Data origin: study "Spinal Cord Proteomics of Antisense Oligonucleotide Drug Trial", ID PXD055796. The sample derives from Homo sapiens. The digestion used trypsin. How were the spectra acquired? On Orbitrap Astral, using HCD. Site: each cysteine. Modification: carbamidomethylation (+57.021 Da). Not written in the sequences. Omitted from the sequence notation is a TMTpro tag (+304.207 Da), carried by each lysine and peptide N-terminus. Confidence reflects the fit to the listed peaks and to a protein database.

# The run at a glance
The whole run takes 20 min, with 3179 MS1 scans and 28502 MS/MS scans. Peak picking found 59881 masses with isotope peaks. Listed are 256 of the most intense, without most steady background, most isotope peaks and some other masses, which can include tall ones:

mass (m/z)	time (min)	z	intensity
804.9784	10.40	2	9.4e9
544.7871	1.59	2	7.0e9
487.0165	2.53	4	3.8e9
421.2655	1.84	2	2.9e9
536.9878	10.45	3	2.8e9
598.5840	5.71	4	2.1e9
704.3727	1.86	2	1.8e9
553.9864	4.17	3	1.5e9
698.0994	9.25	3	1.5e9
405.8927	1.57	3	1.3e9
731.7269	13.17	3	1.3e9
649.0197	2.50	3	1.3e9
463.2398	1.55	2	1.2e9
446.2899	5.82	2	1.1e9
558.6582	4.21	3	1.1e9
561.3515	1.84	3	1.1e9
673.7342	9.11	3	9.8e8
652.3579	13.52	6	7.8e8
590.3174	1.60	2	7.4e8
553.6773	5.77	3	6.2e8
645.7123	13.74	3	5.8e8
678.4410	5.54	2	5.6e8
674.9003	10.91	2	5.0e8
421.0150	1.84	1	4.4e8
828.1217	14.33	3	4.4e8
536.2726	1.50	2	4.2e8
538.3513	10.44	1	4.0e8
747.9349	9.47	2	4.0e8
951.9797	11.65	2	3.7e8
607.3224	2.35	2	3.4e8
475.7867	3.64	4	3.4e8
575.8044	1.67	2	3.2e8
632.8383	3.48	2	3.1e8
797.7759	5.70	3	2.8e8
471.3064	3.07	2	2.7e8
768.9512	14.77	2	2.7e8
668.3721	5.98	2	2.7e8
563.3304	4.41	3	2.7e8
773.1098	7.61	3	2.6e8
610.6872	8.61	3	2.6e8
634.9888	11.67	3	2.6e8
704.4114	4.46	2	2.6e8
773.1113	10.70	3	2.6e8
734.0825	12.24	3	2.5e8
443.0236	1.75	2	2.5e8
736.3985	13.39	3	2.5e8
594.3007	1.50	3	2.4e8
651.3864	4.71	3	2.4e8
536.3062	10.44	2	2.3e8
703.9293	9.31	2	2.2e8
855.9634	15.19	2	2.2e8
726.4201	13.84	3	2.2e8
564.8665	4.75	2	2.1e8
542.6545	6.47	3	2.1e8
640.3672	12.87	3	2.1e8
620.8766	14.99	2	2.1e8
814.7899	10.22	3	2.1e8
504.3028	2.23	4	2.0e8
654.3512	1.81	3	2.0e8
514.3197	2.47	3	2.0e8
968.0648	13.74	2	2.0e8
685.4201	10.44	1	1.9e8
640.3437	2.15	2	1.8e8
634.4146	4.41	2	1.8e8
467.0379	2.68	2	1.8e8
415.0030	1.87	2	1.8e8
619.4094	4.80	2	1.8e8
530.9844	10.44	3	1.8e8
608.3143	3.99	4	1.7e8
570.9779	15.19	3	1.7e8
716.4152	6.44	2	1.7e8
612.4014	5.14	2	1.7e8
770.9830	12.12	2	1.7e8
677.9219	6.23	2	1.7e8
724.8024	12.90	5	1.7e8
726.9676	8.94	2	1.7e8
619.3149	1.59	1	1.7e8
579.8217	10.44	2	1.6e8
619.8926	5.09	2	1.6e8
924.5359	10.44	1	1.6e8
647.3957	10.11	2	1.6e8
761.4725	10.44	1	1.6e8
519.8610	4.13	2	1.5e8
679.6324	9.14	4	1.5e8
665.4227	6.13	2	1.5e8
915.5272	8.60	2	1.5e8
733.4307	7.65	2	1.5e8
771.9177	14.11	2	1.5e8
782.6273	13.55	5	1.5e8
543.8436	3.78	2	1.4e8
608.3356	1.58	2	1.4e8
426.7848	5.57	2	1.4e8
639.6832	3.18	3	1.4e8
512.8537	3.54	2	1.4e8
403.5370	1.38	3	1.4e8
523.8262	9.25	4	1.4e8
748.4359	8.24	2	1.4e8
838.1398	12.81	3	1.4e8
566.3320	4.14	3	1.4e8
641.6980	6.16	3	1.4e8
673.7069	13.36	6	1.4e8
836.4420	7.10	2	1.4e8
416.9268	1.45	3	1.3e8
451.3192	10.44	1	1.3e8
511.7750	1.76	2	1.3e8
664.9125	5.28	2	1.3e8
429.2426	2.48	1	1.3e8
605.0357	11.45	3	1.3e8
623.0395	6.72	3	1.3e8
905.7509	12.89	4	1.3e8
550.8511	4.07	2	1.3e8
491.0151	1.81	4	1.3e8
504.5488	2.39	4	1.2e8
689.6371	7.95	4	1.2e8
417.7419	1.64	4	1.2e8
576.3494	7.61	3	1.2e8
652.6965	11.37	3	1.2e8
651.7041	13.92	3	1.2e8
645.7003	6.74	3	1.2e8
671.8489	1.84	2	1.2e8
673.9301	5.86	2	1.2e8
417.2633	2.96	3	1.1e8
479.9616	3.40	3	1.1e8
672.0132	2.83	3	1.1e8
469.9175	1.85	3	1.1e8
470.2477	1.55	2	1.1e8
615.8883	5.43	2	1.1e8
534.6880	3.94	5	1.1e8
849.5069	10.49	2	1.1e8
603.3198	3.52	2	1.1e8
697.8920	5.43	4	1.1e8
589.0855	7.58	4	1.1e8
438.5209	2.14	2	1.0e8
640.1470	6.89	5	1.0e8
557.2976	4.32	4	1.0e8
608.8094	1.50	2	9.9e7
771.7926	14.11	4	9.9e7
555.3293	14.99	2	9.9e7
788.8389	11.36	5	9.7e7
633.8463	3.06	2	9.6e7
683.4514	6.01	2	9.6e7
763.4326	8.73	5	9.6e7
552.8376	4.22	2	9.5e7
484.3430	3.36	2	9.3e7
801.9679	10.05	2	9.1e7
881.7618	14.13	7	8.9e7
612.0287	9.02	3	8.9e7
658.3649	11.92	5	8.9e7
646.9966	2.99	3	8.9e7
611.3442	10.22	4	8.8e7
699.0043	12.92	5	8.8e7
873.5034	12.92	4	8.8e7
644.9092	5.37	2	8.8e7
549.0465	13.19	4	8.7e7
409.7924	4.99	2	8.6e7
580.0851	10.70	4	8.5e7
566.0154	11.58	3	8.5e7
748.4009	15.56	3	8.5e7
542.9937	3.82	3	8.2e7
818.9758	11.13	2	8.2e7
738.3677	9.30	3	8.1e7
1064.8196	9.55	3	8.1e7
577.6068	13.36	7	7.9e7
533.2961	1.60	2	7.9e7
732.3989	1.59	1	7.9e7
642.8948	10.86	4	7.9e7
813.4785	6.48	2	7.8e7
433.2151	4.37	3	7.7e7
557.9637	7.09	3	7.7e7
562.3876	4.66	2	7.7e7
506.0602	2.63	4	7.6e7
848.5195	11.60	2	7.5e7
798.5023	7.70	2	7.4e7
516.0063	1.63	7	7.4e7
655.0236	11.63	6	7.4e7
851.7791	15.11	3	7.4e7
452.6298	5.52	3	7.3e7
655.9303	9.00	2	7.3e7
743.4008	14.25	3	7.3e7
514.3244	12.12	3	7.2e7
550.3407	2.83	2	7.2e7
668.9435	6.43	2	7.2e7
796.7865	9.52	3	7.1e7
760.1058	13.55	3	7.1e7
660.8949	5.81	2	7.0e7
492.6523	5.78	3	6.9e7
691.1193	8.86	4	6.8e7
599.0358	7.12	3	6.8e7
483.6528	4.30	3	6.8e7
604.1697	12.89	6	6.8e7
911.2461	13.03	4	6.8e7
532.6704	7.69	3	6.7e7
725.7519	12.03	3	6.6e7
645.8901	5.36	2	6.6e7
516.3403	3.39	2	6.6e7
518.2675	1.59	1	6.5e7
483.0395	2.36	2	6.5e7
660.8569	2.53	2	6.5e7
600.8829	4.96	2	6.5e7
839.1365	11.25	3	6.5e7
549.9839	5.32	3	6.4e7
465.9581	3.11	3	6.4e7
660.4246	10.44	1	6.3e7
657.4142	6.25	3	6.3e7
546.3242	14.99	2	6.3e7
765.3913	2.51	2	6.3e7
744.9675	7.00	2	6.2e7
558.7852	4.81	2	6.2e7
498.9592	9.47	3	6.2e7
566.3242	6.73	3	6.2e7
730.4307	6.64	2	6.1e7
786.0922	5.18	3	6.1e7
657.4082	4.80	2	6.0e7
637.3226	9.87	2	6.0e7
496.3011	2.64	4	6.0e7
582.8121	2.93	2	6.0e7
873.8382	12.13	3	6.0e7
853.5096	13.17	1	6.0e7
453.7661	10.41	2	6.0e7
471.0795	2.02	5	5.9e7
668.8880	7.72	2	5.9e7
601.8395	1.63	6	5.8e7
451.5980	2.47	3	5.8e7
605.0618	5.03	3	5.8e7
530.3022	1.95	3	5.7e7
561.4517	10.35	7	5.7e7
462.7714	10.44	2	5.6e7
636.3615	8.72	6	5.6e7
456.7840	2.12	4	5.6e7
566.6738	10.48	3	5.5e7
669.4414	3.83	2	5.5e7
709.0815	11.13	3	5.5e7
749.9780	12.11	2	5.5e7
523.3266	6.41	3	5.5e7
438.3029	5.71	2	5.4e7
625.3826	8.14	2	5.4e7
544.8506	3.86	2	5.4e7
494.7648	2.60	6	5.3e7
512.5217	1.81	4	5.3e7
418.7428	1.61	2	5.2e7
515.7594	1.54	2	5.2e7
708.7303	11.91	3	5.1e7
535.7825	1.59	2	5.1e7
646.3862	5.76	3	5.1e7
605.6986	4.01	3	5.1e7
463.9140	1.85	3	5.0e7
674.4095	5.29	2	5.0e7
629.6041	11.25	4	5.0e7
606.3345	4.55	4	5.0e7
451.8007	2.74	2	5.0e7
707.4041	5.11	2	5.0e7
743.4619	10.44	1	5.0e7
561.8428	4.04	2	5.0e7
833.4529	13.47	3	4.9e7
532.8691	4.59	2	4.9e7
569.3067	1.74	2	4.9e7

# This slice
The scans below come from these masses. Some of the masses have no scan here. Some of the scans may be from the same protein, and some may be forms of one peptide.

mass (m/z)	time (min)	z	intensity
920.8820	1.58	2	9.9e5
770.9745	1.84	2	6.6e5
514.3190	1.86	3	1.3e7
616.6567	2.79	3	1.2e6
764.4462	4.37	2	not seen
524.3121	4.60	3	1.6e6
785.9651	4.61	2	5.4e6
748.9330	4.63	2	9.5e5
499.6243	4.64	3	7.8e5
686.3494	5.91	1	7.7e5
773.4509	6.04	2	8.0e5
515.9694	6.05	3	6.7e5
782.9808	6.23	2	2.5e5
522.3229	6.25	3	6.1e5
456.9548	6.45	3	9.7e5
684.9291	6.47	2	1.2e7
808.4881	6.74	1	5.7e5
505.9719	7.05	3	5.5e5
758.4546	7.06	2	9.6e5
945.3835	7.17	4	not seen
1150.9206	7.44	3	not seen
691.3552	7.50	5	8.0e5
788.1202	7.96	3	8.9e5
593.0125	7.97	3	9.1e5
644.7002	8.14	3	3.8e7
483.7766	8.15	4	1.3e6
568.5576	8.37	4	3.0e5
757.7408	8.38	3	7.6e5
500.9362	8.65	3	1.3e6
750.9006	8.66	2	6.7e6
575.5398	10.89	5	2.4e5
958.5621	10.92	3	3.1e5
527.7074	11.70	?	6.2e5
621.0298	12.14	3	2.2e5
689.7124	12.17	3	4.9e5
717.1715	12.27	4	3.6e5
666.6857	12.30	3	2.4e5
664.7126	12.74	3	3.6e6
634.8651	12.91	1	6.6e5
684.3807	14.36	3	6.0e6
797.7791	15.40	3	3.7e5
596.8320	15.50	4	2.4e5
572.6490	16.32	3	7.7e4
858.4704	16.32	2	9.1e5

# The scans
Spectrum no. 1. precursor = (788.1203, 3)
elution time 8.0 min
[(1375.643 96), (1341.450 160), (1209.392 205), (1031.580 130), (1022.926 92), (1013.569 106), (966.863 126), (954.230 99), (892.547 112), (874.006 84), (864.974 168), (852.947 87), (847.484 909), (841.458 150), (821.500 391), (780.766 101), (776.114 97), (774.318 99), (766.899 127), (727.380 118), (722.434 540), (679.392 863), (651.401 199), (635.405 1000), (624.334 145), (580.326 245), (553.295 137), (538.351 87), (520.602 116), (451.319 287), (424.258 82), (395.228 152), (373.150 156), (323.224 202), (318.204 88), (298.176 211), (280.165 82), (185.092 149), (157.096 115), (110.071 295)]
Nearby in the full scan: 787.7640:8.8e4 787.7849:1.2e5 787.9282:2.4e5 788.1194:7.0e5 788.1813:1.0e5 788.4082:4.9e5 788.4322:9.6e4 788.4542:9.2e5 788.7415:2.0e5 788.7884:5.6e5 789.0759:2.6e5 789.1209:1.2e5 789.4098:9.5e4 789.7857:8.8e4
Ion assignments:
* 451.32 = y(1)
* 538.35 = y(2)
* 635.41 = y(3)
* 318.20 = y(3)++
* 722.43 = y(4)
* 821.50 = y(5)
* 892.55 = y(6)
* 580.33 = b(3)
* 679.39 = b(4)
* 847.48 = b(6)
* 1013.57 = b(8)-H2O
* 651.40 = a(4)
* 157.10 = PS-CO internal
* 185.09 = PS internal
* 280.17 = TVP-H2O internal
* 298.18 = TVP internal
* 395.23 = PSPL internal
* 553.30 = PSPLSA internal
Call: SSTVPAPSPLSAAAVSPSK, 99%

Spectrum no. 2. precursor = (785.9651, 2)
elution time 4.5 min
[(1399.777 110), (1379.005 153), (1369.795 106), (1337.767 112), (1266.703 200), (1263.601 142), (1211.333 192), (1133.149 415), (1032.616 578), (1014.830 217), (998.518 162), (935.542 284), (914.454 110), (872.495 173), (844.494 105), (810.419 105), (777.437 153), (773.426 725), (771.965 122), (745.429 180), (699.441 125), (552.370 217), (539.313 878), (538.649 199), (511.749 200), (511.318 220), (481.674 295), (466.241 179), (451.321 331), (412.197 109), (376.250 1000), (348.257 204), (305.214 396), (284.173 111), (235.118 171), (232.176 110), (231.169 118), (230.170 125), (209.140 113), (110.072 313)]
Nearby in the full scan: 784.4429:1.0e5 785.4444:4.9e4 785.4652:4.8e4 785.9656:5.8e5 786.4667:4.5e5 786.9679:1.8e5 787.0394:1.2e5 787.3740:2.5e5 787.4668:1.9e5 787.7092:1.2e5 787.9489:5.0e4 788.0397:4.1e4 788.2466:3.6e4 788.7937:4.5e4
Ion assignments:
* 451.32 = y(1)
* 552.37 = y(2)
* 699.44 = y(3)
* 1032.62 = y(6)
* 376.25 = b(1)
* 539.31 = b(2)
* 773.43 = b(4)
* 872.50 = b(5)
* 348.26 = a(1)
* 511.32 = a(2)
* 745.43 = a(4)
* 777.44 = prec-NH3++
* 235.12 = PH internal
* 110.07 = imm H
* 305.21 = tag ion
Call: AYPHVFTK, 99%

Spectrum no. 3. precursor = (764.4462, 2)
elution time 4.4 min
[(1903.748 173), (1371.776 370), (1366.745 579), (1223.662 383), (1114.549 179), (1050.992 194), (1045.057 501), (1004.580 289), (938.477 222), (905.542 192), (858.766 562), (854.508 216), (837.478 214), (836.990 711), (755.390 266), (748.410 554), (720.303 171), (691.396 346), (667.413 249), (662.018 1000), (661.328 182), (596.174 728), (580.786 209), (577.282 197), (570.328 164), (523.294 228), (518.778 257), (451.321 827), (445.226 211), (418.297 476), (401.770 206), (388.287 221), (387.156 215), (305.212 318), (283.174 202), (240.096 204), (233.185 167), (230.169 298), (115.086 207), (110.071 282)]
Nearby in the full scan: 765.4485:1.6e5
Ion assignments:
* 451.32 = y(1)
* 418.30 = b(1)
* 748.41 = b(4)
* 305.21 = tag ion
Call: IESNLESK, 90%

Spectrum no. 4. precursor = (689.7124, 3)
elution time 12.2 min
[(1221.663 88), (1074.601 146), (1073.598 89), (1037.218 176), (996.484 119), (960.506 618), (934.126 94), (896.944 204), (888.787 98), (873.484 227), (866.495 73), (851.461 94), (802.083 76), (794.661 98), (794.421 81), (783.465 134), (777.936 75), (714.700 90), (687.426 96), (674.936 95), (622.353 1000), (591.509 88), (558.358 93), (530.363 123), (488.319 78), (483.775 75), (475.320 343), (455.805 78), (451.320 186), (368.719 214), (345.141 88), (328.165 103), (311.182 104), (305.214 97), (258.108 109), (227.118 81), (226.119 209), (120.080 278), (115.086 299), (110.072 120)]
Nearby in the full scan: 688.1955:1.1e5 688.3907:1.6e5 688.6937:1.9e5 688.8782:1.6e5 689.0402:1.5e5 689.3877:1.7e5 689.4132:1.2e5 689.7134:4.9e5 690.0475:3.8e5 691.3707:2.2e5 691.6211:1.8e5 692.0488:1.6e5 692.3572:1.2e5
Ion assignments:
* 488.32 = y(4)
* 687.43 = y(6)
* 873.48 = y(8)
* 960.51 = y(9)
* 1073.60 = y(10)
* 475.32 = b(2)
* 622.35 = b(3)
* 558.36 = b(3)-CH4SO
* 783.47 = b(5)-CH4SO
* 226.12 = PQ internal
* 258.11 = GEA internal
* 345.14 = SGEA internal
* 120.08 = imm F
* 305.21 = tag ion
Call: LGM(ox)PQFLSGEAQSLLR, 90%

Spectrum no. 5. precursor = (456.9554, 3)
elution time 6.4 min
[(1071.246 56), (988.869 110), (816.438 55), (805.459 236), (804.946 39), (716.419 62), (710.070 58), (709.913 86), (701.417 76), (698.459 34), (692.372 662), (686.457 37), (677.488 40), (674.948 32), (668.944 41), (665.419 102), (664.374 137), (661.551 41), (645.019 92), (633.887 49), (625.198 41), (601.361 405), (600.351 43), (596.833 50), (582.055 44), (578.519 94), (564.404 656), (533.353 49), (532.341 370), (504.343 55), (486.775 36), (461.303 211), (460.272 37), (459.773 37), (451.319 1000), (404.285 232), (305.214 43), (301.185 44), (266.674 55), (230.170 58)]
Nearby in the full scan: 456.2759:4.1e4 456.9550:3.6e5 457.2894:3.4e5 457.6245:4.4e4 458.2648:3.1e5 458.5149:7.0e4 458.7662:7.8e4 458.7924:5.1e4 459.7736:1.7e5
Ion assignments:
* 451.32 = y(1)
* 564.40 = y(2)
* 677.49 = y(3)
* 404.29 = b(1)
* 461.30 = b(2)
* 532.34 = b(3)
* 692.37 = b(4)
* 805.46 = b(5)
* 504.34 = a(3)
* 664.37 = a(4)
* 305.21 = tag ion
Call: VGACILK, 99%

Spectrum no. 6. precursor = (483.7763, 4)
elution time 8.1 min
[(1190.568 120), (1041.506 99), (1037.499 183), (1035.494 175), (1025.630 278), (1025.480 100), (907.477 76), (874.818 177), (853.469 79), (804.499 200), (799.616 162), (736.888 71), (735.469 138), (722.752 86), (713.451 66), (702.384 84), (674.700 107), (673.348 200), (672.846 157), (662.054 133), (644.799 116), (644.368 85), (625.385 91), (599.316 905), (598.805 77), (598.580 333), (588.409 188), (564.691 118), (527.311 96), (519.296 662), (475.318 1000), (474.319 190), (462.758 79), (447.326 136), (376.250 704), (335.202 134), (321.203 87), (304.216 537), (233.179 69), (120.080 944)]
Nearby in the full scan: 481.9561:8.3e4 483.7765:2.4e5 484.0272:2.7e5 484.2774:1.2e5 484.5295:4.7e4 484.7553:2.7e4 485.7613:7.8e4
Ion assignments:
* 304.22 = y(2)++
* 462.76 = y(5)++
* 519.30 = y(6)++
* 599.32 = y(7)++
* 672.85 = y(8)++
* 376.25 = b(1)
* 475.32 = b(2)
* 588.41 = b(3)
* 735.47 = b(4)
* 907.48 = y(5)-NH3
* 447.33 = a(2)
* 120.08 = imm F
* 673.35 = y(8)++ isotope
Call: AVLFCLSDDKR, 99%

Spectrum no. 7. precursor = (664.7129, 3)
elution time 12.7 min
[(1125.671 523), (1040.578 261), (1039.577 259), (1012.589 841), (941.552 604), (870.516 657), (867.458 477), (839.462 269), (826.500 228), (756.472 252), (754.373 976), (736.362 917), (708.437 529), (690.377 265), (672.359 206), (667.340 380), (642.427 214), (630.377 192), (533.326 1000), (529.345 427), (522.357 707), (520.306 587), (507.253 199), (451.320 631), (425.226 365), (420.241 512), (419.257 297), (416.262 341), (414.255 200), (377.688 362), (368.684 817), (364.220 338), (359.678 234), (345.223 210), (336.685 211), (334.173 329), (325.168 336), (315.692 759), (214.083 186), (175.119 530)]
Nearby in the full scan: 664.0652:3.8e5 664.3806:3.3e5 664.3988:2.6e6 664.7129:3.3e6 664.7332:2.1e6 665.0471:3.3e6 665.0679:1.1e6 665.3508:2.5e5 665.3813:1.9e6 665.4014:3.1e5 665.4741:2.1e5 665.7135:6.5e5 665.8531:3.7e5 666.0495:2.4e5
Ion assignments:
* 175.12 = y(1)
* 345.22 = y(3)
* 416.26 = y(4)
* 529.35 = y(5)
* 642.43 = y(6)
* 756.47 = y(7)
* 870.52 = y(8)
* 941.55 = y(9)
* 1012.59 = y(10)
* 1125.67 = y(11)
* 419.26 = b(1)
* 520.31 = b(2)
* 667.34 = b(3)
* 754.37 = b(4)
* 867.46 = b(5)
* 690.38 = b(4)-CH4SO
* 736.36 = b(4)-H2O
* 839.46 = a(5)
Call: NTM(ox)SLLAANNLLAGLR, 99%

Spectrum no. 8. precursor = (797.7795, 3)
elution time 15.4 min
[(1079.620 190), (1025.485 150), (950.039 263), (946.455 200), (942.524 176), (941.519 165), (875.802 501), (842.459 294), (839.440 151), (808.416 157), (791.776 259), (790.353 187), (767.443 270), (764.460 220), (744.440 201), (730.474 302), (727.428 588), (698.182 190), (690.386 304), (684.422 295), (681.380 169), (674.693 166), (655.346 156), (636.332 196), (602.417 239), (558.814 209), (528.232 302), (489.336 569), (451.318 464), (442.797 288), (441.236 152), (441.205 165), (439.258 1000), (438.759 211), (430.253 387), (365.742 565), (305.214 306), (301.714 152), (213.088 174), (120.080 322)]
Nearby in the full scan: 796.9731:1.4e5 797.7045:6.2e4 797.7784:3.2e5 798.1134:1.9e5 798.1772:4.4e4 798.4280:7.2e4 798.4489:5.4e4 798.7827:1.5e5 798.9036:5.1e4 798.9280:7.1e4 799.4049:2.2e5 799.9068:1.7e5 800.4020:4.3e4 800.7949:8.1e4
Ion assignments:
* 451.32 = y(1)
* 727.43 = y(3)
* 842.46 = y(4)
* 941.52 = y(5)
* 489.34 = b(2)
* 602.42 = b(3)
* 730.47 = b(4)
* 791.78 = prec-H2O+++
* 120.08 = imm F
* 305.21 = tag ion
* 942.52 = y(5) isotope
Call: ALLQM(ox)VQQFAVDFEK, 99%

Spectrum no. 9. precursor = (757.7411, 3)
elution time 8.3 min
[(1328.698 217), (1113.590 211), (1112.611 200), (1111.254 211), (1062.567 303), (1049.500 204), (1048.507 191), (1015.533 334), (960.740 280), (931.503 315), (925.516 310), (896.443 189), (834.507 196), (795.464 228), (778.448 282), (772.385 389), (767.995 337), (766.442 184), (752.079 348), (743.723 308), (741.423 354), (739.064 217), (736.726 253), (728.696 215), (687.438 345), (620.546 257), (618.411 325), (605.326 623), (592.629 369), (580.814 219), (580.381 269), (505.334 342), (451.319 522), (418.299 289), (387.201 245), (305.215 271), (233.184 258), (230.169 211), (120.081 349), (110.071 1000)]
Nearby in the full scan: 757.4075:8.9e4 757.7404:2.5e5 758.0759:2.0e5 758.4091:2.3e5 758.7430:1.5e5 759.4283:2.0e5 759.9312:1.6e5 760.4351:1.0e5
Ion assignments:
* 451.32 = y(1)
* 795.46 = y(4)
* 1015.53 = y(6)
* 1112.61 = y(7)
* 605.33 = y(8)++
* 418.30 = b(1)
* 505.33 = b(2)
* 618.41 = b(3)
* 778.45 = b(4)
* 925.52 = b(5)
* 1062.57 = b(6)
* 1328.70 = y(9)-H2O
* 752.08 = prec-NH3+++
* 110.07 = imm H
* 120.08 = imm F
* 305.22 = tag ion
Call: LSLCFHPPGYSEQK, 99%

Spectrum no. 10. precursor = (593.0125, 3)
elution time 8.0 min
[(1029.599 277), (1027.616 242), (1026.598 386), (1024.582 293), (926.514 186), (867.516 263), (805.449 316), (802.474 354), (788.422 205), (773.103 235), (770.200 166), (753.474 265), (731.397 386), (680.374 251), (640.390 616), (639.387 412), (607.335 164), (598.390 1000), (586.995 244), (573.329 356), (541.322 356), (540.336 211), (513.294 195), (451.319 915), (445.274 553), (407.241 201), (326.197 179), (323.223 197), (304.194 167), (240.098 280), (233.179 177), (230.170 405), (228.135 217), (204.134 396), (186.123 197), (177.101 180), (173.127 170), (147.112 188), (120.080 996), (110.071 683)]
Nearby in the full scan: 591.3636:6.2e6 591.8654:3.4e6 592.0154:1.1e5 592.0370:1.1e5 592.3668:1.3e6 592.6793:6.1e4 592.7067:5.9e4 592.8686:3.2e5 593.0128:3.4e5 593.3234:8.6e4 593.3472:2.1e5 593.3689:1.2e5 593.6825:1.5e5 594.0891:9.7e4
Ion assignments:
* 451.32 = y(1)
* 598.39 = y(2)
* 802.47 = y(4)
* 805.45 = b(4)
* 573.33 = b(2)-NH3
* 788.42 = b(4)-NH3
* 228.14 = LGG internal
* 120.08 = imm F
Call: R(cit)QQSLGGFFK, 20% or RQ(deam)QSLGGFFK, 15%

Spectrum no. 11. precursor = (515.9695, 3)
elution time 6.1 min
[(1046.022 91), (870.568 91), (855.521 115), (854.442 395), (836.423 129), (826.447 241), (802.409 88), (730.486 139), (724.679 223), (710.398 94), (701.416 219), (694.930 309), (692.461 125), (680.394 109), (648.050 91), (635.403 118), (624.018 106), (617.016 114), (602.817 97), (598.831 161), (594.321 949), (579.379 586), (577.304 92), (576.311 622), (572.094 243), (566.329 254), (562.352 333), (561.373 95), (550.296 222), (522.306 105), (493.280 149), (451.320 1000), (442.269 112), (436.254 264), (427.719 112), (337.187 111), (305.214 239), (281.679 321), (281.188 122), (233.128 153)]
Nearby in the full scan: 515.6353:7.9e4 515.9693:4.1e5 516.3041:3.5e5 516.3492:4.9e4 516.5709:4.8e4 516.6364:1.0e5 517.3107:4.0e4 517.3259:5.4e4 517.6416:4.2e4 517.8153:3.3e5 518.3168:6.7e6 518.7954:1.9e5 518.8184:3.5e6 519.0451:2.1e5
Ion assignments:
* 451.32 = y(1)
* 579.38 = y(2)
* 692.46 = y(3)
* 855.52 = y(4)
* 436.25 = b(1)
* 493.28 = b(2)
* 594.32 = b(3)
* 854.44 = b(5)
* 562.35 = y(2)-NH3
* 281.68 = y(2)-NH3++
* 576.31 = b(3)-H2O
* 836.42 = b(5)-H2O
* 566.33 = a(3)
* 826.45 = a(5)
* 305.21 = tag ion
Call: MGTPYLQK, 99%

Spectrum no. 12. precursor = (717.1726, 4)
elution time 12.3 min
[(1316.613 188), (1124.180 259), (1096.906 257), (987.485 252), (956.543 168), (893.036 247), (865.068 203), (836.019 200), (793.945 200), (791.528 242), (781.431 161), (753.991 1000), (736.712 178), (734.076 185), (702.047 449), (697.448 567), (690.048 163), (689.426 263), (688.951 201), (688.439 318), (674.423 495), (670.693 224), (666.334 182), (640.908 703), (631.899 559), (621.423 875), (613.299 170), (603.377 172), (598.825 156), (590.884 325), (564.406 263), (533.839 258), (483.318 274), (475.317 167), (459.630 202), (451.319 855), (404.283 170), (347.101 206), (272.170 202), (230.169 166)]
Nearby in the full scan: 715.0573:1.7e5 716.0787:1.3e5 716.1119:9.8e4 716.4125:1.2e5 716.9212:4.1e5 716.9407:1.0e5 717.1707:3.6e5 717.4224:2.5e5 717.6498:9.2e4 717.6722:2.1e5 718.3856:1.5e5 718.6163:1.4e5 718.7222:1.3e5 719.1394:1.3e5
Ion assignments:
* 451.32 = y(1)
* 564.41 = y(2)
* 621.42 = y(3)
* 791.53 = y(5)
* 483.32 = b(3)++
* 533.84 = b(4)++
* 640.91 = b(6)++
* 697.45 = b(7)++
* 753.99 = b(8)++
* 893.04 = b(10)++
* 631.90 = b(6)-H2O++
* 688.44 = b(7)-H2O++
* 347.10 = CEG internal
Call: KVETITIIYDCEGLGLK picked at isotope +1, 99%

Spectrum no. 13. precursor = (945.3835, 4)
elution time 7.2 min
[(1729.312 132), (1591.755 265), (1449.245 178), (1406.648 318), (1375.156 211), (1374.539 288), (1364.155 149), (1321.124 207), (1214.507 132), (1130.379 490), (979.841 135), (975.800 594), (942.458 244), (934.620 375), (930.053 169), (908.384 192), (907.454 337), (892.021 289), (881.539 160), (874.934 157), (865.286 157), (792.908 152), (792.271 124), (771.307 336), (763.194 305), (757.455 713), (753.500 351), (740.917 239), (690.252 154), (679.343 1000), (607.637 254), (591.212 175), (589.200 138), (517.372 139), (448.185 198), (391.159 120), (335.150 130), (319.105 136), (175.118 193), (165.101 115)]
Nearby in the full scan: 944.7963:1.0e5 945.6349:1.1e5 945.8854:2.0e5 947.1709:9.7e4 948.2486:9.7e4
Ion assignments:
* 175.12 = y(1)
* 335.15 = y(2)
* 771.31 = y(6)
* 1214.51 = y(10)
* 1374.54 = y(11)
* 679.34 = b(3)
* 907.45 = b(5)
* 319.11 = CGT internal
* 391.16 = DQF internal
Call: CVDIDECGTEGANCGADQFCVNTEGSYECR picked at isotope +1, 60%

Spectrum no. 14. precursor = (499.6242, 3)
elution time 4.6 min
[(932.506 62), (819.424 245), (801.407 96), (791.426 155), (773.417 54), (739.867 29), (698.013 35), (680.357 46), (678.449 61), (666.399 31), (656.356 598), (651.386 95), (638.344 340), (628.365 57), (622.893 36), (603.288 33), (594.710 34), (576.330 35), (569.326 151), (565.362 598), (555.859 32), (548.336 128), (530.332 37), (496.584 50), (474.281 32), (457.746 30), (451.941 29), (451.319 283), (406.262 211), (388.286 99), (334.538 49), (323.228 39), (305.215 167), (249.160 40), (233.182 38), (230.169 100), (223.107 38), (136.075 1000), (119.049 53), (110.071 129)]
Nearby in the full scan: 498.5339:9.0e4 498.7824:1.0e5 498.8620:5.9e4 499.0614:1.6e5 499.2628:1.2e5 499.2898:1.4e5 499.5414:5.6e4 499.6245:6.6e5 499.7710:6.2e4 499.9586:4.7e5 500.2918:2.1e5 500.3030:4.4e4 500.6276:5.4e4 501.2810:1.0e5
Ion assignments:
* 451.32 = y(1)
* 565.36 = y(2)
* 678.45 = y(3)
* 406.26 = b(1)
* 569.33 = b(2)
* 656.36 = b(3)
* 819.42 = b(4)
* 932.51 = b(5)
* 548.34 = y(2)-NH3
* 638.34 = b(3)-H2O
* 801.41 = b(4)-H2O
* 628.37 = a(3)
* 791.43 = a(4)
* 136.08 = imm Y
* 305.22 = tag ion
Call: TYSYLNK, 99%

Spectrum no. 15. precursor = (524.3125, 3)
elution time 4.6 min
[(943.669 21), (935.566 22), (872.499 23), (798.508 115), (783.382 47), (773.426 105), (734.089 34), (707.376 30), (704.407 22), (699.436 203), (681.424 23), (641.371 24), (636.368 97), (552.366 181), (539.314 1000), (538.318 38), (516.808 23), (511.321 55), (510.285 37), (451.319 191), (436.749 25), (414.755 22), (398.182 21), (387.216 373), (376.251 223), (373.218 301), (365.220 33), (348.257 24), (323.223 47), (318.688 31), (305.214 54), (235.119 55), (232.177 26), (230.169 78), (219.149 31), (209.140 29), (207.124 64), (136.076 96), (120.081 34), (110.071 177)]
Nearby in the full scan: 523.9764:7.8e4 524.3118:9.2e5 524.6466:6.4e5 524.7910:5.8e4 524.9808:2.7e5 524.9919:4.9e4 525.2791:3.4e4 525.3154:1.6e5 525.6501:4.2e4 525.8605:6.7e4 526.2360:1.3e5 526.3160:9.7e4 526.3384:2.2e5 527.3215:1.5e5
Same neutral mass as scan 2, in a different charge state and at about the same time. The peaks in common include that scan's b(1), b(2), b(4), b(5), y(1), y(2) and y(3).
Ion assignments:
* 451.32 = y(1)
* 552.37 = y(2)
* 699.44 = y(3)
* 798.51 = y(4)
* 935.57 = y(5)
* 516.81 = y(6)++
* 376.25 = b(1)
* 539.31 = b(2)
* 636.37 = b(3)
* 773.43 = b(4)
* 387.22 = b(4)++
* 872.50 = b(5)
* 436.75 = b(5)++
* 510.29 = b(6)++
* 681.42 = y(3)-H2O
* 348.26 = a(1)
* 511.32 = a(2)
* 207.12 = PH-CO internal
* 235.12 = PH internal
* 398.18 = YPH internal
* 110.07 = imm H
* 120.08 = imm F
* 136.08 = imm Y
* 305.21 = tag ion
Call: AYPHVFTK, 99%

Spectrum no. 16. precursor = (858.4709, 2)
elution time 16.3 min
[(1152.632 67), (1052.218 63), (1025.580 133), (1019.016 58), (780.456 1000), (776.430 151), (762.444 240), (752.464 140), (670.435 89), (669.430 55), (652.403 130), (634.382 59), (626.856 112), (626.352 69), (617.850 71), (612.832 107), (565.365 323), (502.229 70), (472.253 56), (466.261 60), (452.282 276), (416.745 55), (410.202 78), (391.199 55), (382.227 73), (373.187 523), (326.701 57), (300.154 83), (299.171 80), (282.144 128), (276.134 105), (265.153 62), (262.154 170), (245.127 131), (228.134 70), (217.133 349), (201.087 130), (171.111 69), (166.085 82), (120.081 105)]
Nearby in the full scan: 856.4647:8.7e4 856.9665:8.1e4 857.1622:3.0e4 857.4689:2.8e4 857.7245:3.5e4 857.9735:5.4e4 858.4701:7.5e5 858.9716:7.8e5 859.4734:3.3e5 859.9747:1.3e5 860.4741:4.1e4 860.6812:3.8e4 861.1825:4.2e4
Ion assignments:
* 166.09 = y(1)
* 265.15 = y(2)
* 452.28 = b(1)
* 565.37 = b(2)
* 652.40 = b(3)
* 780.46 = b(4)
* 1152.63 = b(7)
* 634.38 = b(3)-H2O
* 762.44 = b(4)-H2O
* 752.46 = a(4)
* 171.11 = VA internal
* 201.09 = AE internal
* 217.13 = PF-CO internal
* 228.13 = QV internal
* 245.13 = PF internal
* 276.13 = FQ internal
* 282.14 = VAE-H2O internal
* 299.17 = QVA internal
* 300.15 = VAE internal
* 373.19 = QPF internal
* 472.25 = PFQV internal
* 120.08 = imm F
Call: FLSQPFQVAEVF, 99%

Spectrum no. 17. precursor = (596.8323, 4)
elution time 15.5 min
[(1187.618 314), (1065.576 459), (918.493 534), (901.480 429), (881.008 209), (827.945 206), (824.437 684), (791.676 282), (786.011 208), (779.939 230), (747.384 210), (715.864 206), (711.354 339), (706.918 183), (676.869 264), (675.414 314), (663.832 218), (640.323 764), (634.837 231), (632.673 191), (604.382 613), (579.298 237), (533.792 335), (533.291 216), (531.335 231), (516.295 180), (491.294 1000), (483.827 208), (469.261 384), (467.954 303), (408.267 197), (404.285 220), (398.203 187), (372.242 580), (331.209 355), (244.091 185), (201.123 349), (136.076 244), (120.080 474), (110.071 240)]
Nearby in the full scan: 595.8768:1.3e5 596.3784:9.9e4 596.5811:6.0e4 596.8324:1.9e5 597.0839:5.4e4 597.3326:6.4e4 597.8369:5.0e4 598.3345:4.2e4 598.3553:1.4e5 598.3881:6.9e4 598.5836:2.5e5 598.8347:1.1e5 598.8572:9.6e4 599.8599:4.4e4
Ion assignments:
* 331.21 = y(3)
* 711.35 = y(6)
* 824.44 = y(7)
* 469.26 = y(8)++
* 1065.58 = y(10)
* 533.29 = y(10)++
* 676.87 = y(13)++
* 491.29 = b(1)
* 604.38 = b(2)
* 675.41 = b(3)
* 918.49 = b(5)
* 579.30 = y(5)-NH3
* 901.48 = b(5)-NH3
* 1187.62 = b(8)-H2O
* 201.12 = LS internal
* 244.09 = QD internal
* 110.07 = imm H
* 533.79 = y(10)++ isotope
Call: WIAQDLSSLAGLLDQHGVR picked at isotope +1, 99%

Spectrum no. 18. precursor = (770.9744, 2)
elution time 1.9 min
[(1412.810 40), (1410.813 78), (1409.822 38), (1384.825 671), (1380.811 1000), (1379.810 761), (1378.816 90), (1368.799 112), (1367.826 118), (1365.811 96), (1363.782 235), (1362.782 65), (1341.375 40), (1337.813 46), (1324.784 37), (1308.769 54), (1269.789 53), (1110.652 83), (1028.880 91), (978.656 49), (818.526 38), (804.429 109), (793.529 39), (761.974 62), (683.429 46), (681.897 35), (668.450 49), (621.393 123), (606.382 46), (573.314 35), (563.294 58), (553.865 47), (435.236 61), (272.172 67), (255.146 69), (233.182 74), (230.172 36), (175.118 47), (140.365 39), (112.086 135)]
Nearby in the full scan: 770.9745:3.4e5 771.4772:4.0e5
Ion assignments:
* 175.12 = y(1)
* 272.17 = y(2)
* 435.24 = y(3)
* 563.29 = y(4)
* 804.43 = y(6)
* 978.66 = b(3)
* 553.87 = b(4)++
* 1269.79 = b(5)
* 255.15 = y(2)-NH3
* 761.97 = prec-H2O++
* 112.09 = imm R-NH3
Call: KLQQYPR, 90%

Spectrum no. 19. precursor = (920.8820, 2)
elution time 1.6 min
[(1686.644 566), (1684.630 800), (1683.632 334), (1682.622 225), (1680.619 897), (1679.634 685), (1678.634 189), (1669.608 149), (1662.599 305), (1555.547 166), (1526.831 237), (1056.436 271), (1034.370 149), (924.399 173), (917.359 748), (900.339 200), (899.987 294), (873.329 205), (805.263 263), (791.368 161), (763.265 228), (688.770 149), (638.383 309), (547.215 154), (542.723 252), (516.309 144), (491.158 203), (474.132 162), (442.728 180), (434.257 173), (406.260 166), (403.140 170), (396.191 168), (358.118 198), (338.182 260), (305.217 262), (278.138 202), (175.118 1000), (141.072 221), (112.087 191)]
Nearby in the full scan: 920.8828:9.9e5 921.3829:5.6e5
Ion assignments:
* 175.12 = y(1)
* 338.18 = y(2)
* 917.36 = y(7)
* 434.26 = b(1)
* 924.40 = b(5)
* 900.34 = y(7)-NH3
* 791.37 = b(4)-H2O
* 406.26 = a(1)
* 491.16 = CSQD internal
* 112.09 = imm R-NH3
Call: ECSQDCATCSYR, 80%

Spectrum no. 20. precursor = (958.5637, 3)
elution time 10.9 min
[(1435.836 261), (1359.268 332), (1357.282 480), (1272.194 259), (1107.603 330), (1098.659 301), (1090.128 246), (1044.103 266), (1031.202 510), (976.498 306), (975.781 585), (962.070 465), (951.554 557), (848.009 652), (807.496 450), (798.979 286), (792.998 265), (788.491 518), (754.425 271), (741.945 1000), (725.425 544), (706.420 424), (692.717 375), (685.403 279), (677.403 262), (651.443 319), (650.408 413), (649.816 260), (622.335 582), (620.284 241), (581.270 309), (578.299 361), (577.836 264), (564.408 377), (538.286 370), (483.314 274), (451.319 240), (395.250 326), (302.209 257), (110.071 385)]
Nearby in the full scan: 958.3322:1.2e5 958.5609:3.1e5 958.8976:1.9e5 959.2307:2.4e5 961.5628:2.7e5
Ion assignments:
* 451.32 = y(1)
* 564.41 = y(2)
* 651.44 = y(3)
* 788.49 = y(4)
* 951.55 = y(5)
* 483.31 = b(3)++
* 685.40 = b(6)++
* 741.95 = b(7)++
* 962.07 = b(11)++
* 110.07 = imm H
Call: IKDEFQLLQAQYHSLK, 99%

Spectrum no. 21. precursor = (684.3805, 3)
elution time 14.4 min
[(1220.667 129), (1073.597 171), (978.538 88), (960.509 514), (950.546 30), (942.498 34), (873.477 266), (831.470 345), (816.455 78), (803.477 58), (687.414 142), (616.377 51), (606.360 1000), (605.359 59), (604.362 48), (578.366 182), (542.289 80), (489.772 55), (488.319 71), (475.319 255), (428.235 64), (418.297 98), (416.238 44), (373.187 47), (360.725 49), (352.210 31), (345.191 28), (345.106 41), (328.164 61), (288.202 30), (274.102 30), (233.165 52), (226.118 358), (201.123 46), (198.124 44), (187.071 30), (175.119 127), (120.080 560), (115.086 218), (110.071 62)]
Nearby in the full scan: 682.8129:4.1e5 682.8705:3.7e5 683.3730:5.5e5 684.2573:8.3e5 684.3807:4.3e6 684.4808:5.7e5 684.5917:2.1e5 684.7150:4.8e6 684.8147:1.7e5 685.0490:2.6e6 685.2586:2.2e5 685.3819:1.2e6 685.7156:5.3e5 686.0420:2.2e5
Compared with scan 4, the neutral mass is about 16.00 Da lighter. The peaks in common include scan 4's b(2), y(4), y(6), y(8), y(9) and y(10). Shifted by that mass: that scan's b(3) to 606.36.
Ion assignments:
* 175.12 = y(1)
* 288.20 = y(2)
* 488.32 = y(4)
* 616.38 = y(5)
* 687.41 = y(6)
* 816.46 = y(7)
* 873.48 = y(8)
* 960.51 = y(9)
* 1073.60 = y(10)
* 1220.67 = y(11)
* 418.30 = b(1)
* 475.32 = b(2)
* 606.36 = b(3)
* 831.47 = b(5)
* 978.54 = b(6)
* 428.24 = y(8)-H2O++
* 942.50 = y(9)-H2O
* 578.37 = a(3)
* 803.48 = a(5)
* 950.55 = a(6)
* 187.07 = GE internal
* 198.12 = PQ-CO internal
* 201.12 = LS internal
* 226.12 = PQ internal
* 274.10 = SGE internal
* 373.19 = PQF internal
* 120.08 = imm F
Call: LGMPQFLSGEAQSLLR, 99%

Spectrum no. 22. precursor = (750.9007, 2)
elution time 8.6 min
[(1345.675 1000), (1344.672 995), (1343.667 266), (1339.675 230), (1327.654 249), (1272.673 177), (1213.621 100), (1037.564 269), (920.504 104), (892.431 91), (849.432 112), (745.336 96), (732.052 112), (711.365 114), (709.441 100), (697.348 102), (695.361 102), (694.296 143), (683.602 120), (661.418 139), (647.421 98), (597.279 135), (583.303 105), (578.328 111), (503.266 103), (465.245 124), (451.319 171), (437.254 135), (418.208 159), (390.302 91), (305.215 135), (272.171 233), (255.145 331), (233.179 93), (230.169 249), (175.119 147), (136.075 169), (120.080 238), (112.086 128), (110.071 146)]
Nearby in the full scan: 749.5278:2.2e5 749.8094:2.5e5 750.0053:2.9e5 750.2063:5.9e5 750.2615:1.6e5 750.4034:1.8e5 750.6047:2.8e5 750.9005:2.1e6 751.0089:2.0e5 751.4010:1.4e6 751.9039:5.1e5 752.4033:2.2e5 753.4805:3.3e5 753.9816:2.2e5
Ion assignments:
* 175.12 = y(1)
* 272.17 = y(2)
* 465.25 = b(1)
* 578.33 = b(2)
* 255.15 = y(2)-NH3
* 418.21 = y(3)-NH3
* 437.25 = a(1)
* 112.09 = imm R-NH3
* 120.08 = imm F
* 136.08 = imm Y
* 305.22 = tag ion
Call: CLLNNFYPR, 98%

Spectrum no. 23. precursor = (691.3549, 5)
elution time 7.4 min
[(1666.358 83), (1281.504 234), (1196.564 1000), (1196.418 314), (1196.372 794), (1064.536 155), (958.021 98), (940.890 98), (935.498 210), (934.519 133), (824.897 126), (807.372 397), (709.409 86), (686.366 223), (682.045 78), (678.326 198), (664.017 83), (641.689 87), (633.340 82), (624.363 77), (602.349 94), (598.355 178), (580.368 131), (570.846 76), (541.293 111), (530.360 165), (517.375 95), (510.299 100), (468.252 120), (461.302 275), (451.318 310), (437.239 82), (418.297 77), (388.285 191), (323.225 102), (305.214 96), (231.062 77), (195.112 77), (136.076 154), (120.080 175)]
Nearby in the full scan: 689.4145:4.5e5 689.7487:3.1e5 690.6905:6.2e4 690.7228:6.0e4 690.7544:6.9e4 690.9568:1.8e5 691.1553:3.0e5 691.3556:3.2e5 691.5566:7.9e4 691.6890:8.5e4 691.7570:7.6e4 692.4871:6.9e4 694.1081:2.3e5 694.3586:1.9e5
Ion assignments:
* 451.32 = y(1)
* 580.37 = y(2)
* 709.41 = y(3)
* 935.50 = y(5)
* 468.25 = y(5)++
* 1064.54 = y(6)
* 686.37 = y(9)++
* 678.33 = b(3)
* 807.37 = b(4)
* 1281.50 = b(8)
* 437.24 = PPIE internal
* 305.21 = tag ion
Call: EDEEEDDDVVAPKPPIEPEEEK picked at isotope +2, 90%

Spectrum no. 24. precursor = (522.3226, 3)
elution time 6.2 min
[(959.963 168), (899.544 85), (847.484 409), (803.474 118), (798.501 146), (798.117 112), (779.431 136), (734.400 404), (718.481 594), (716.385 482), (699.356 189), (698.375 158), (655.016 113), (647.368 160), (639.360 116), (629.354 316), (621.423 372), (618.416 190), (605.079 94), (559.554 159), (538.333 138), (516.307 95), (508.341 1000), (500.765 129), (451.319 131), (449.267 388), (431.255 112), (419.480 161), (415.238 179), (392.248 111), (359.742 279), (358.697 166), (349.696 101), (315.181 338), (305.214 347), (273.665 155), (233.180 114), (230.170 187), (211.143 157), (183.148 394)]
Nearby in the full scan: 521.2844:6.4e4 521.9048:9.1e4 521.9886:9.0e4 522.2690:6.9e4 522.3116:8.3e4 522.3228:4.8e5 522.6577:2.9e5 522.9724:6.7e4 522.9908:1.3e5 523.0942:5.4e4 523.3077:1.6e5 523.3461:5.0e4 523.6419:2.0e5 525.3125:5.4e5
Ion assignments:
* 451.32 = y(1)
* 508.34 = y(2)
* 621.42 = y(3)
* 718.48 = y(4)
* 359.74 = y(4)++
* 392.25 = b(1)
* 449.27 = b(2)
* 647.37 = b(4)
* 734.40 = b(5)
* 847.48 = b(6)
* 431.26 = b(2)-H2O
* 629.35 = b(4)-H2O
* 716.39 = b(5)-H2O
* 183.15 = LP-CO internal
* 211.14 = LP internal
* 305.21 = tag ion
Call: SGPTSLPLGK, 99%

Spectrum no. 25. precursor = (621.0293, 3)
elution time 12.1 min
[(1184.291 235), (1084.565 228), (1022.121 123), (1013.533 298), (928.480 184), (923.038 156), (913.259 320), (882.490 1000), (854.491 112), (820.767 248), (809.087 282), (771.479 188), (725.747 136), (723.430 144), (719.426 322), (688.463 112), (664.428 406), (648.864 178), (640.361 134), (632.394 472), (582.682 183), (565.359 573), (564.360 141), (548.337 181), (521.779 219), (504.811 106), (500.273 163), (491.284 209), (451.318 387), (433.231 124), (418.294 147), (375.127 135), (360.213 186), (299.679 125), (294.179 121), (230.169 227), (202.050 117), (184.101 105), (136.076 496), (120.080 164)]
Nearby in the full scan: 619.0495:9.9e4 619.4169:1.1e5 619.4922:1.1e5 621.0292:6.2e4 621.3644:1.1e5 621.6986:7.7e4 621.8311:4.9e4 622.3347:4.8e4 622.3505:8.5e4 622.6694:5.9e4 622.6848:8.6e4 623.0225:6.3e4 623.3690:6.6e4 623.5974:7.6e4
Ion assignments:
* 451.32 = y(1)
* 565.36 = y(2)
* 664.43 = y(3)
* 418.29 = b(1)
* 632.39 = b(3)
* 719.43 = b(4)
* 882.49 = b(5)
* 1013.53 = b(6)
* 1084.57 = b(7)
* 548.34 = y(2)-NH3
* 854.49 = a(5)
* 136.08 = imm Y
Call: LVDSYMAIVNK, 99%

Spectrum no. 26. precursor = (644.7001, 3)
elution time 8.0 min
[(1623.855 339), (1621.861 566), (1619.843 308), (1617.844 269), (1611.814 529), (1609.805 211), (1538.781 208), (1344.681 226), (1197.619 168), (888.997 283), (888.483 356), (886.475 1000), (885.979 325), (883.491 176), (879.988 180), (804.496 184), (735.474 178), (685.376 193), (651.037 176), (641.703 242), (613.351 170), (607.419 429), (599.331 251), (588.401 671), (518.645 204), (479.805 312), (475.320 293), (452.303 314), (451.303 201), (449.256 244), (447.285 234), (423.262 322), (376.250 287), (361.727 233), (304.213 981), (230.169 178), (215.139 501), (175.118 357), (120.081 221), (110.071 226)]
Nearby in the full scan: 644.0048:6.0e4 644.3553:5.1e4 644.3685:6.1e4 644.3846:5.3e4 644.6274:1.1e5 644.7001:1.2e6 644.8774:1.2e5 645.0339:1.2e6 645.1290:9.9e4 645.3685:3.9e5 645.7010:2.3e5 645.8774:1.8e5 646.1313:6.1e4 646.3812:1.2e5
The same neutral mass as scan 6, at another charge and at about the same time. The peaks in common include scan 6's b(1), b(2), b(3), b(4) and y(2)++.
Ion assignments:
* 175.12 = y(1)
* 607.42 = y(2)
* 304.21 = y(2)++
* 361.73 = y(3)++
* 1197.62 = y(7)
* 1344.68 = y(8)
* 376.25 = b(1)
* 475.32 = b(2)
* 588.40 = b(3)
* 735.47 = b(4)
* 120.08 = imm F
Call: AVLFCLSDDKR, 99%

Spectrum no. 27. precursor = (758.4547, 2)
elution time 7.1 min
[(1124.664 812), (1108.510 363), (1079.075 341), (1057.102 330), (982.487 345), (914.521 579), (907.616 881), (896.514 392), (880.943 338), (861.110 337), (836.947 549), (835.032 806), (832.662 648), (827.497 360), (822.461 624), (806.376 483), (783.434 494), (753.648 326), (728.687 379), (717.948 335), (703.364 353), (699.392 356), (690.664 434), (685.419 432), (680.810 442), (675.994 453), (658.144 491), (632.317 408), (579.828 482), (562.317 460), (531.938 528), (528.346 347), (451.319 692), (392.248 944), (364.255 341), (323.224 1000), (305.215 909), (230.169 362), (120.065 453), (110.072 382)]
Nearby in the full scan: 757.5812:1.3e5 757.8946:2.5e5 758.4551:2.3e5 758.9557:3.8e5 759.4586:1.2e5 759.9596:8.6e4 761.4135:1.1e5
Ion assignments:
* 451.32 = y(1)
* 685.42 = y(3)
* 827.50 = y(5)
* 914.52 = y(6)
* 1124.66 = y(8)
* 392.25 = b(1)
* 896.51 = y(6)-H2O
* 364.26 = a(1)
* 305.22 = tag ion
Call: SPLSAASFK, 99%

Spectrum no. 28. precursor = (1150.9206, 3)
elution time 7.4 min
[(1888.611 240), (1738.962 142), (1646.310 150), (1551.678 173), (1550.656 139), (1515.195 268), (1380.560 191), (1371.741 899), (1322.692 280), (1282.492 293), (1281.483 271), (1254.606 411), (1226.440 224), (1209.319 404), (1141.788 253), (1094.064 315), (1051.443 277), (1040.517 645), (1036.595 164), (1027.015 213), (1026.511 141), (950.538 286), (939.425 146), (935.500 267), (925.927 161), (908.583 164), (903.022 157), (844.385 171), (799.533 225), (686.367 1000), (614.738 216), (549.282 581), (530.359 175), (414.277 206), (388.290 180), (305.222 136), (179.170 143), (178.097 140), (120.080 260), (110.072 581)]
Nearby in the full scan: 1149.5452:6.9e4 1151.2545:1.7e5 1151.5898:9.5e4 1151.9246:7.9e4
Ion assignments:
* 935.50 = y(5)
* 1371.74 = y(9)
* 686.37 = y(9)++
* 1322.69 = y(18)++
* 549.28 = b(2)
* 1051.44 = b(6)
* 1281.48 = b(8)
* 1380.56 = b(9)
* 1550.66 = b(11)
* 1040.52 = b(13)++
* 530.36 = PK internal
* 1282.49 = b(8) isotope
Call: EDEEEDDDVVAPKPPIEPEEEK, 90%

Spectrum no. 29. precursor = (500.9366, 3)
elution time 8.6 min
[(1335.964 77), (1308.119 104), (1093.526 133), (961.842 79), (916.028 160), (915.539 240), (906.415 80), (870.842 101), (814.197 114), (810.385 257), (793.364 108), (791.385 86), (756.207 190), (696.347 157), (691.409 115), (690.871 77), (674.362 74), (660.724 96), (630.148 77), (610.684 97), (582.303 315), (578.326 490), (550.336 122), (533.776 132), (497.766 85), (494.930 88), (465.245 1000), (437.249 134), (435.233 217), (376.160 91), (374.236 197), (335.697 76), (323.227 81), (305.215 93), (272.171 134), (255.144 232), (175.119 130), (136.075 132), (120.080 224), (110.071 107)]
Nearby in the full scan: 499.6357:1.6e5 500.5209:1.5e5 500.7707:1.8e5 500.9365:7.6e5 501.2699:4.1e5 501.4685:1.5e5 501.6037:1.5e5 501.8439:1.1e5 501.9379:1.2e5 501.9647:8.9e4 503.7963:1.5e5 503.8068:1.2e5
Same neutral mass as scan 22, at another charge and at about the same time. Recurring here: that scan's b(1), b(2), y(1) and y(2).
Ion assignments:
* 175.12 = y(1)
* 272.17 = y(2)
* 435.23 = y(3)
* 582.30 = y(4)
* 696.35 = y(5)
* 810.39 = y(6)
* 465.25 = b(1)
* 578.33 = b(2)
* 691.41 = b(3)
* 255.14 = y(2)-NH3
* 793.36 = y(6)-NH3
* 437.25 = a(1)
* 550.34 = a(2)
* 494.93 = prec-H2O+++
* 376.16 = NNF internal
* 120.08 = imm F
* 136.08 = imm Y
* 305.22 = tag ion
Call: CLLNNFYPR, 99%

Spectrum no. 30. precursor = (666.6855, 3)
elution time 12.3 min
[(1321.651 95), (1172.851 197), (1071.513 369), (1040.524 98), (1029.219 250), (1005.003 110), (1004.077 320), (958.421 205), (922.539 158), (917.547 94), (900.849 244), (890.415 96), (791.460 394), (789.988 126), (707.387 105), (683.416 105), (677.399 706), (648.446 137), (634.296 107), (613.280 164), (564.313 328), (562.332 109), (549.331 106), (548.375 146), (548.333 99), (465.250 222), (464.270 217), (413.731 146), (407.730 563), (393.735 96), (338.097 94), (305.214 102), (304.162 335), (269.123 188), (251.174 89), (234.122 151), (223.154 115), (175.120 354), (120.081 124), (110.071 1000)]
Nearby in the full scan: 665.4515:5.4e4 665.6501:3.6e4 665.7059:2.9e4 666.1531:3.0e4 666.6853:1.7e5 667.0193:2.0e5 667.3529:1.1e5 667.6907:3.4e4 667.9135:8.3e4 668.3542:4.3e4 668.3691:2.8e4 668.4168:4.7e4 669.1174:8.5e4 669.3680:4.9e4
Ion assignments:
* 175.12 = y(1)
* 304.16 = y(2)
* 958.42 = y(7)
* 1071.51 = y(8)
* 1321.65 = y(10)
* 465.25 = b(1)
* 564.31 = b(2)
* 677.40 = b(3)
* 407.73 = b(4)++
* 464.27 = b(5)++
* 562.33 = b(7)-H2O++
* 110.07 = imm H
* 120.08 = imm F
* 305.21 = tag ion
Call: CVLHLLTYFQDER, 99%

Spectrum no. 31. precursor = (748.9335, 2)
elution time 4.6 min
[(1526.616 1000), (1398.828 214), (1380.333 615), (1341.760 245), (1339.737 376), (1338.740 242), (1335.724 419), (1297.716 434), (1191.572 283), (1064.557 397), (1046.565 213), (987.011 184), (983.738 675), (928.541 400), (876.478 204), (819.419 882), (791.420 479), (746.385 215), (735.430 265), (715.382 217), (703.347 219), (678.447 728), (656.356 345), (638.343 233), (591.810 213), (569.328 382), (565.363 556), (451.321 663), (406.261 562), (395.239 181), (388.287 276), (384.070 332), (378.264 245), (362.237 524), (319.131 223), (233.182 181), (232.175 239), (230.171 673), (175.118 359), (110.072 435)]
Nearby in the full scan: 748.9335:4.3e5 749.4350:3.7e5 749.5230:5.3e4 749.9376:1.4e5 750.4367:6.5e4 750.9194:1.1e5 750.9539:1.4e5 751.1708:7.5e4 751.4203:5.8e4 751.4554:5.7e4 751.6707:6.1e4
The same neutral mass as scan 14, in a different charge state and at about the same time. The peaks in common include that scan's b(1), b(2), b(3), b(4), y(1), y(2) and y(3).
Ion assignments:
* 451.32 = y(1)
* 565.36 = y(2)
* 678.45 = y(3)
* 928.54 = y(5)
* 406.26 = b(1)
* 569.33 = b(2)
* 656.36 = b(3)
* 819.42 = b(4)
* 638.34 = b(3)-H2O
* 378.26 = a(1)
* 791.42 = a(4)
Call: TYSYLNK, 99%

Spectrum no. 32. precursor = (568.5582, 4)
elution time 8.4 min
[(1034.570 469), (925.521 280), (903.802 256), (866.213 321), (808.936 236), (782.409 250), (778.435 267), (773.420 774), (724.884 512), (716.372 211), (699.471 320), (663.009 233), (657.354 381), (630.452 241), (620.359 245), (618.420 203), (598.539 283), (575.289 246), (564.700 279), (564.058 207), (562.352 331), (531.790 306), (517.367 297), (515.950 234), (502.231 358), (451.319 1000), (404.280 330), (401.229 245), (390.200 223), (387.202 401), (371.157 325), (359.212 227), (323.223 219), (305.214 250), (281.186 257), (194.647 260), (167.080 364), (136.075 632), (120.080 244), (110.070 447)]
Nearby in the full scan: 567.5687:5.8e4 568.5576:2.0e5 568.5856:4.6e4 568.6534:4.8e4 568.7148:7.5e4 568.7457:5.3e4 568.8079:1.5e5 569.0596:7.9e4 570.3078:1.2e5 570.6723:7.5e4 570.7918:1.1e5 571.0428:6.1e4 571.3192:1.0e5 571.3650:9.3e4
Same neutral mass as scan 9, in a different charge state and at about the same time. Recurring here: scan 9's b(3), b(4), b(5) and y(1).
Ion assignments:
* 451.32 = y(1)
* 618.42 = b(3)
* 778.44 = b(4)
* 925.52 = b(5)
* 531.79 = b(6)++
* 657.35 = b(9)++
* 782.41 = b(11)++
* 562.35 = y(2)-NH3
* 564.06 = prec-H2O++++
* 502.23 = PPGYS internal
* 110.07 = imm H
* 120.08 = imm F
* 136.08 = imm Y
* 305.21 = tag ion
Call: LSLCFHPPGYSEQK, 99%

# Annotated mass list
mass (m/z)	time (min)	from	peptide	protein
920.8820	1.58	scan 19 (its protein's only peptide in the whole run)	ECSQDCATCSYR (uncertain)	PENK, if the peptide is right (rests on one peptide)
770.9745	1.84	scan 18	KLQQYPR	DNM1
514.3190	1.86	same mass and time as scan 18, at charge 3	KLQQYPR	DNM1
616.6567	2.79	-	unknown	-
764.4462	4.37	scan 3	IESNLESK	RTN4
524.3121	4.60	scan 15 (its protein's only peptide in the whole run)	AYPHVFTK	UQCRQ (rests on one peptide)
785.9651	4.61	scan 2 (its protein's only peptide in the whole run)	AYPHVFTK	UQCRQ (rests on one peptide)
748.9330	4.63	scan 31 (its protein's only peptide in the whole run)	TYSYLNK	NPC2 (rests on one peptide)
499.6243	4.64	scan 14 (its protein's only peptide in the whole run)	TYSYLNK	NPC2 (rests on one peptide)
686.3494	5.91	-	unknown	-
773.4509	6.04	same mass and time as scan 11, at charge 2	MGTPYLQK	DNM1
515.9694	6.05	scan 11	MGTPYLQK	DNM1
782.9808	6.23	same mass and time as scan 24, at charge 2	SGPTSLPLGK	BCAS1
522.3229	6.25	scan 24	SGPTSLPLGK	BCAS1
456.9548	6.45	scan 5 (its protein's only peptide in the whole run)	VGACILK	PRXL2B (rests on one peptide)
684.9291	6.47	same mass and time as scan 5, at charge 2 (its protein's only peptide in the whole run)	VGACILK	PRXL2B (rests on one peptide)
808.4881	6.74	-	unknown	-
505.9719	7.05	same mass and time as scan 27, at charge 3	SPLSAASFK	RTN4
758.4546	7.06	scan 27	SPLSAASFK	RTN4
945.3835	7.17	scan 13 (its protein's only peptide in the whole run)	CVDIDECGTEGANCGADQFCVNTEGSYECR picked at isotope +1 (uncertain)	CRELD1, if the peptide is right (rests on one peptide)
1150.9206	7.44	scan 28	EDEEEDDDVVAPKPPIEPEEEK	DYNC1I2
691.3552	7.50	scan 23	EDEEEDDDVVAPKPPIEPEEEK picked at isotope +2	DYNC1I2
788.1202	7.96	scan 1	SSTVPAPSPLSAAAVSPSK	RTN4
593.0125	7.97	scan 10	R(cit)QQSLGGFFK (only a guess)	BCAS1, if the peptide is right
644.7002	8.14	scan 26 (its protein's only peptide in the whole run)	AVLFCLSDDKR	CFL2 (rests on one peptide)
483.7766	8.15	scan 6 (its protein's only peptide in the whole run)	AVLFCLSDDKR	CFL2 (rests on one peptide)
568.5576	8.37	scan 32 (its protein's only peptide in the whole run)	LSLCFHPPGYSEQK	GNL1 (rests on one peptide)
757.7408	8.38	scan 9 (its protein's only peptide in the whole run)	LSLCFHPPGYSEQK	GNL1 (rests on one peptide)
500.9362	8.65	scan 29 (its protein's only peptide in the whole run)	CLLNNFYPR	IGKC (or a close relative) (rests on one peptide)
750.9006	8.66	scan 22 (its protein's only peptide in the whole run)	CLLNNFYPR	IGKC (or a close relative) (rests on one peptide)
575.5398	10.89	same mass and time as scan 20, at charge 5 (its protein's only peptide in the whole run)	IKDEFQLLQAQYHSLK	TLE5 (rests on one peptide)
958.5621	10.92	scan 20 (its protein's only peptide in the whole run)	IKDEFQLLQAQYHSLK	TLE5 (rests on one peptide)
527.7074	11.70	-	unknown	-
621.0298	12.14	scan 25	LVDSYMAIVNK	DNM1 (or a close relative)
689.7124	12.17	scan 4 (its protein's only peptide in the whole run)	LGM(ox)PQFLSGEAQSLLR	RPS6KA2 (rests on one peptide)
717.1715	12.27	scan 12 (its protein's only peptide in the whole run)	KVETITIIYDCEGLGLK picked at isotope +1	SEC14L2 (rests on one peptide)
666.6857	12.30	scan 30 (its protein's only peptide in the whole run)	CVLHLLTYFQDER	NUP188 (rests on one peptide)
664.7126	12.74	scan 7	NTM(ox)SLLAANNLLAGLR	GRHPR
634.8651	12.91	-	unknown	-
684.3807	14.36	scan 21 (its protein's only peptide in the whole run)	LGMPQFLSGEAQSLLR	RPS6KA2 (rests on one peptide)
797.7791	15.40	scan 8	ALLQM(ox)VQQFAVDFEK	DNM1 (or a close relative)
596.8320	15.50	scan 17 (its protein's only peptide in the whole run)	WIAQDLSSLAGLLDQHGVR picked at isotope +1	PRXL2B (rests on one peptide)
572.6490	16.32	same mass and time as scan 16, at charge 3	FLSQPFQVAEVF	ATP5F1B
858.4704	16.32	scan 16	FLSQPFQVAEVF	ATP5F1B

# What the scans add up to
- Scans 1, 3 and 27: 3 peptides of Reticulon-4 (RTN4, Q9NQC3). These scans cover residues 114-132, 239-247 and 412-419 of its 1192 residues.
- Scans 5 and 17: 2 peptides of Prostamide/prostaglandin F synthase (PRXL2B, Q8TBF2). These scans cover residues 9-15 and 49-67 of its 198 residues.
- Scans 8, 11, 18 and 25: 4 peptides of Dynamin-1 (DNM1, Q05193). These scans cover residues 272-279, 328-342, 445-451 and 665-675 of its 864 residues. 2 of the peptides could also come from a close relative.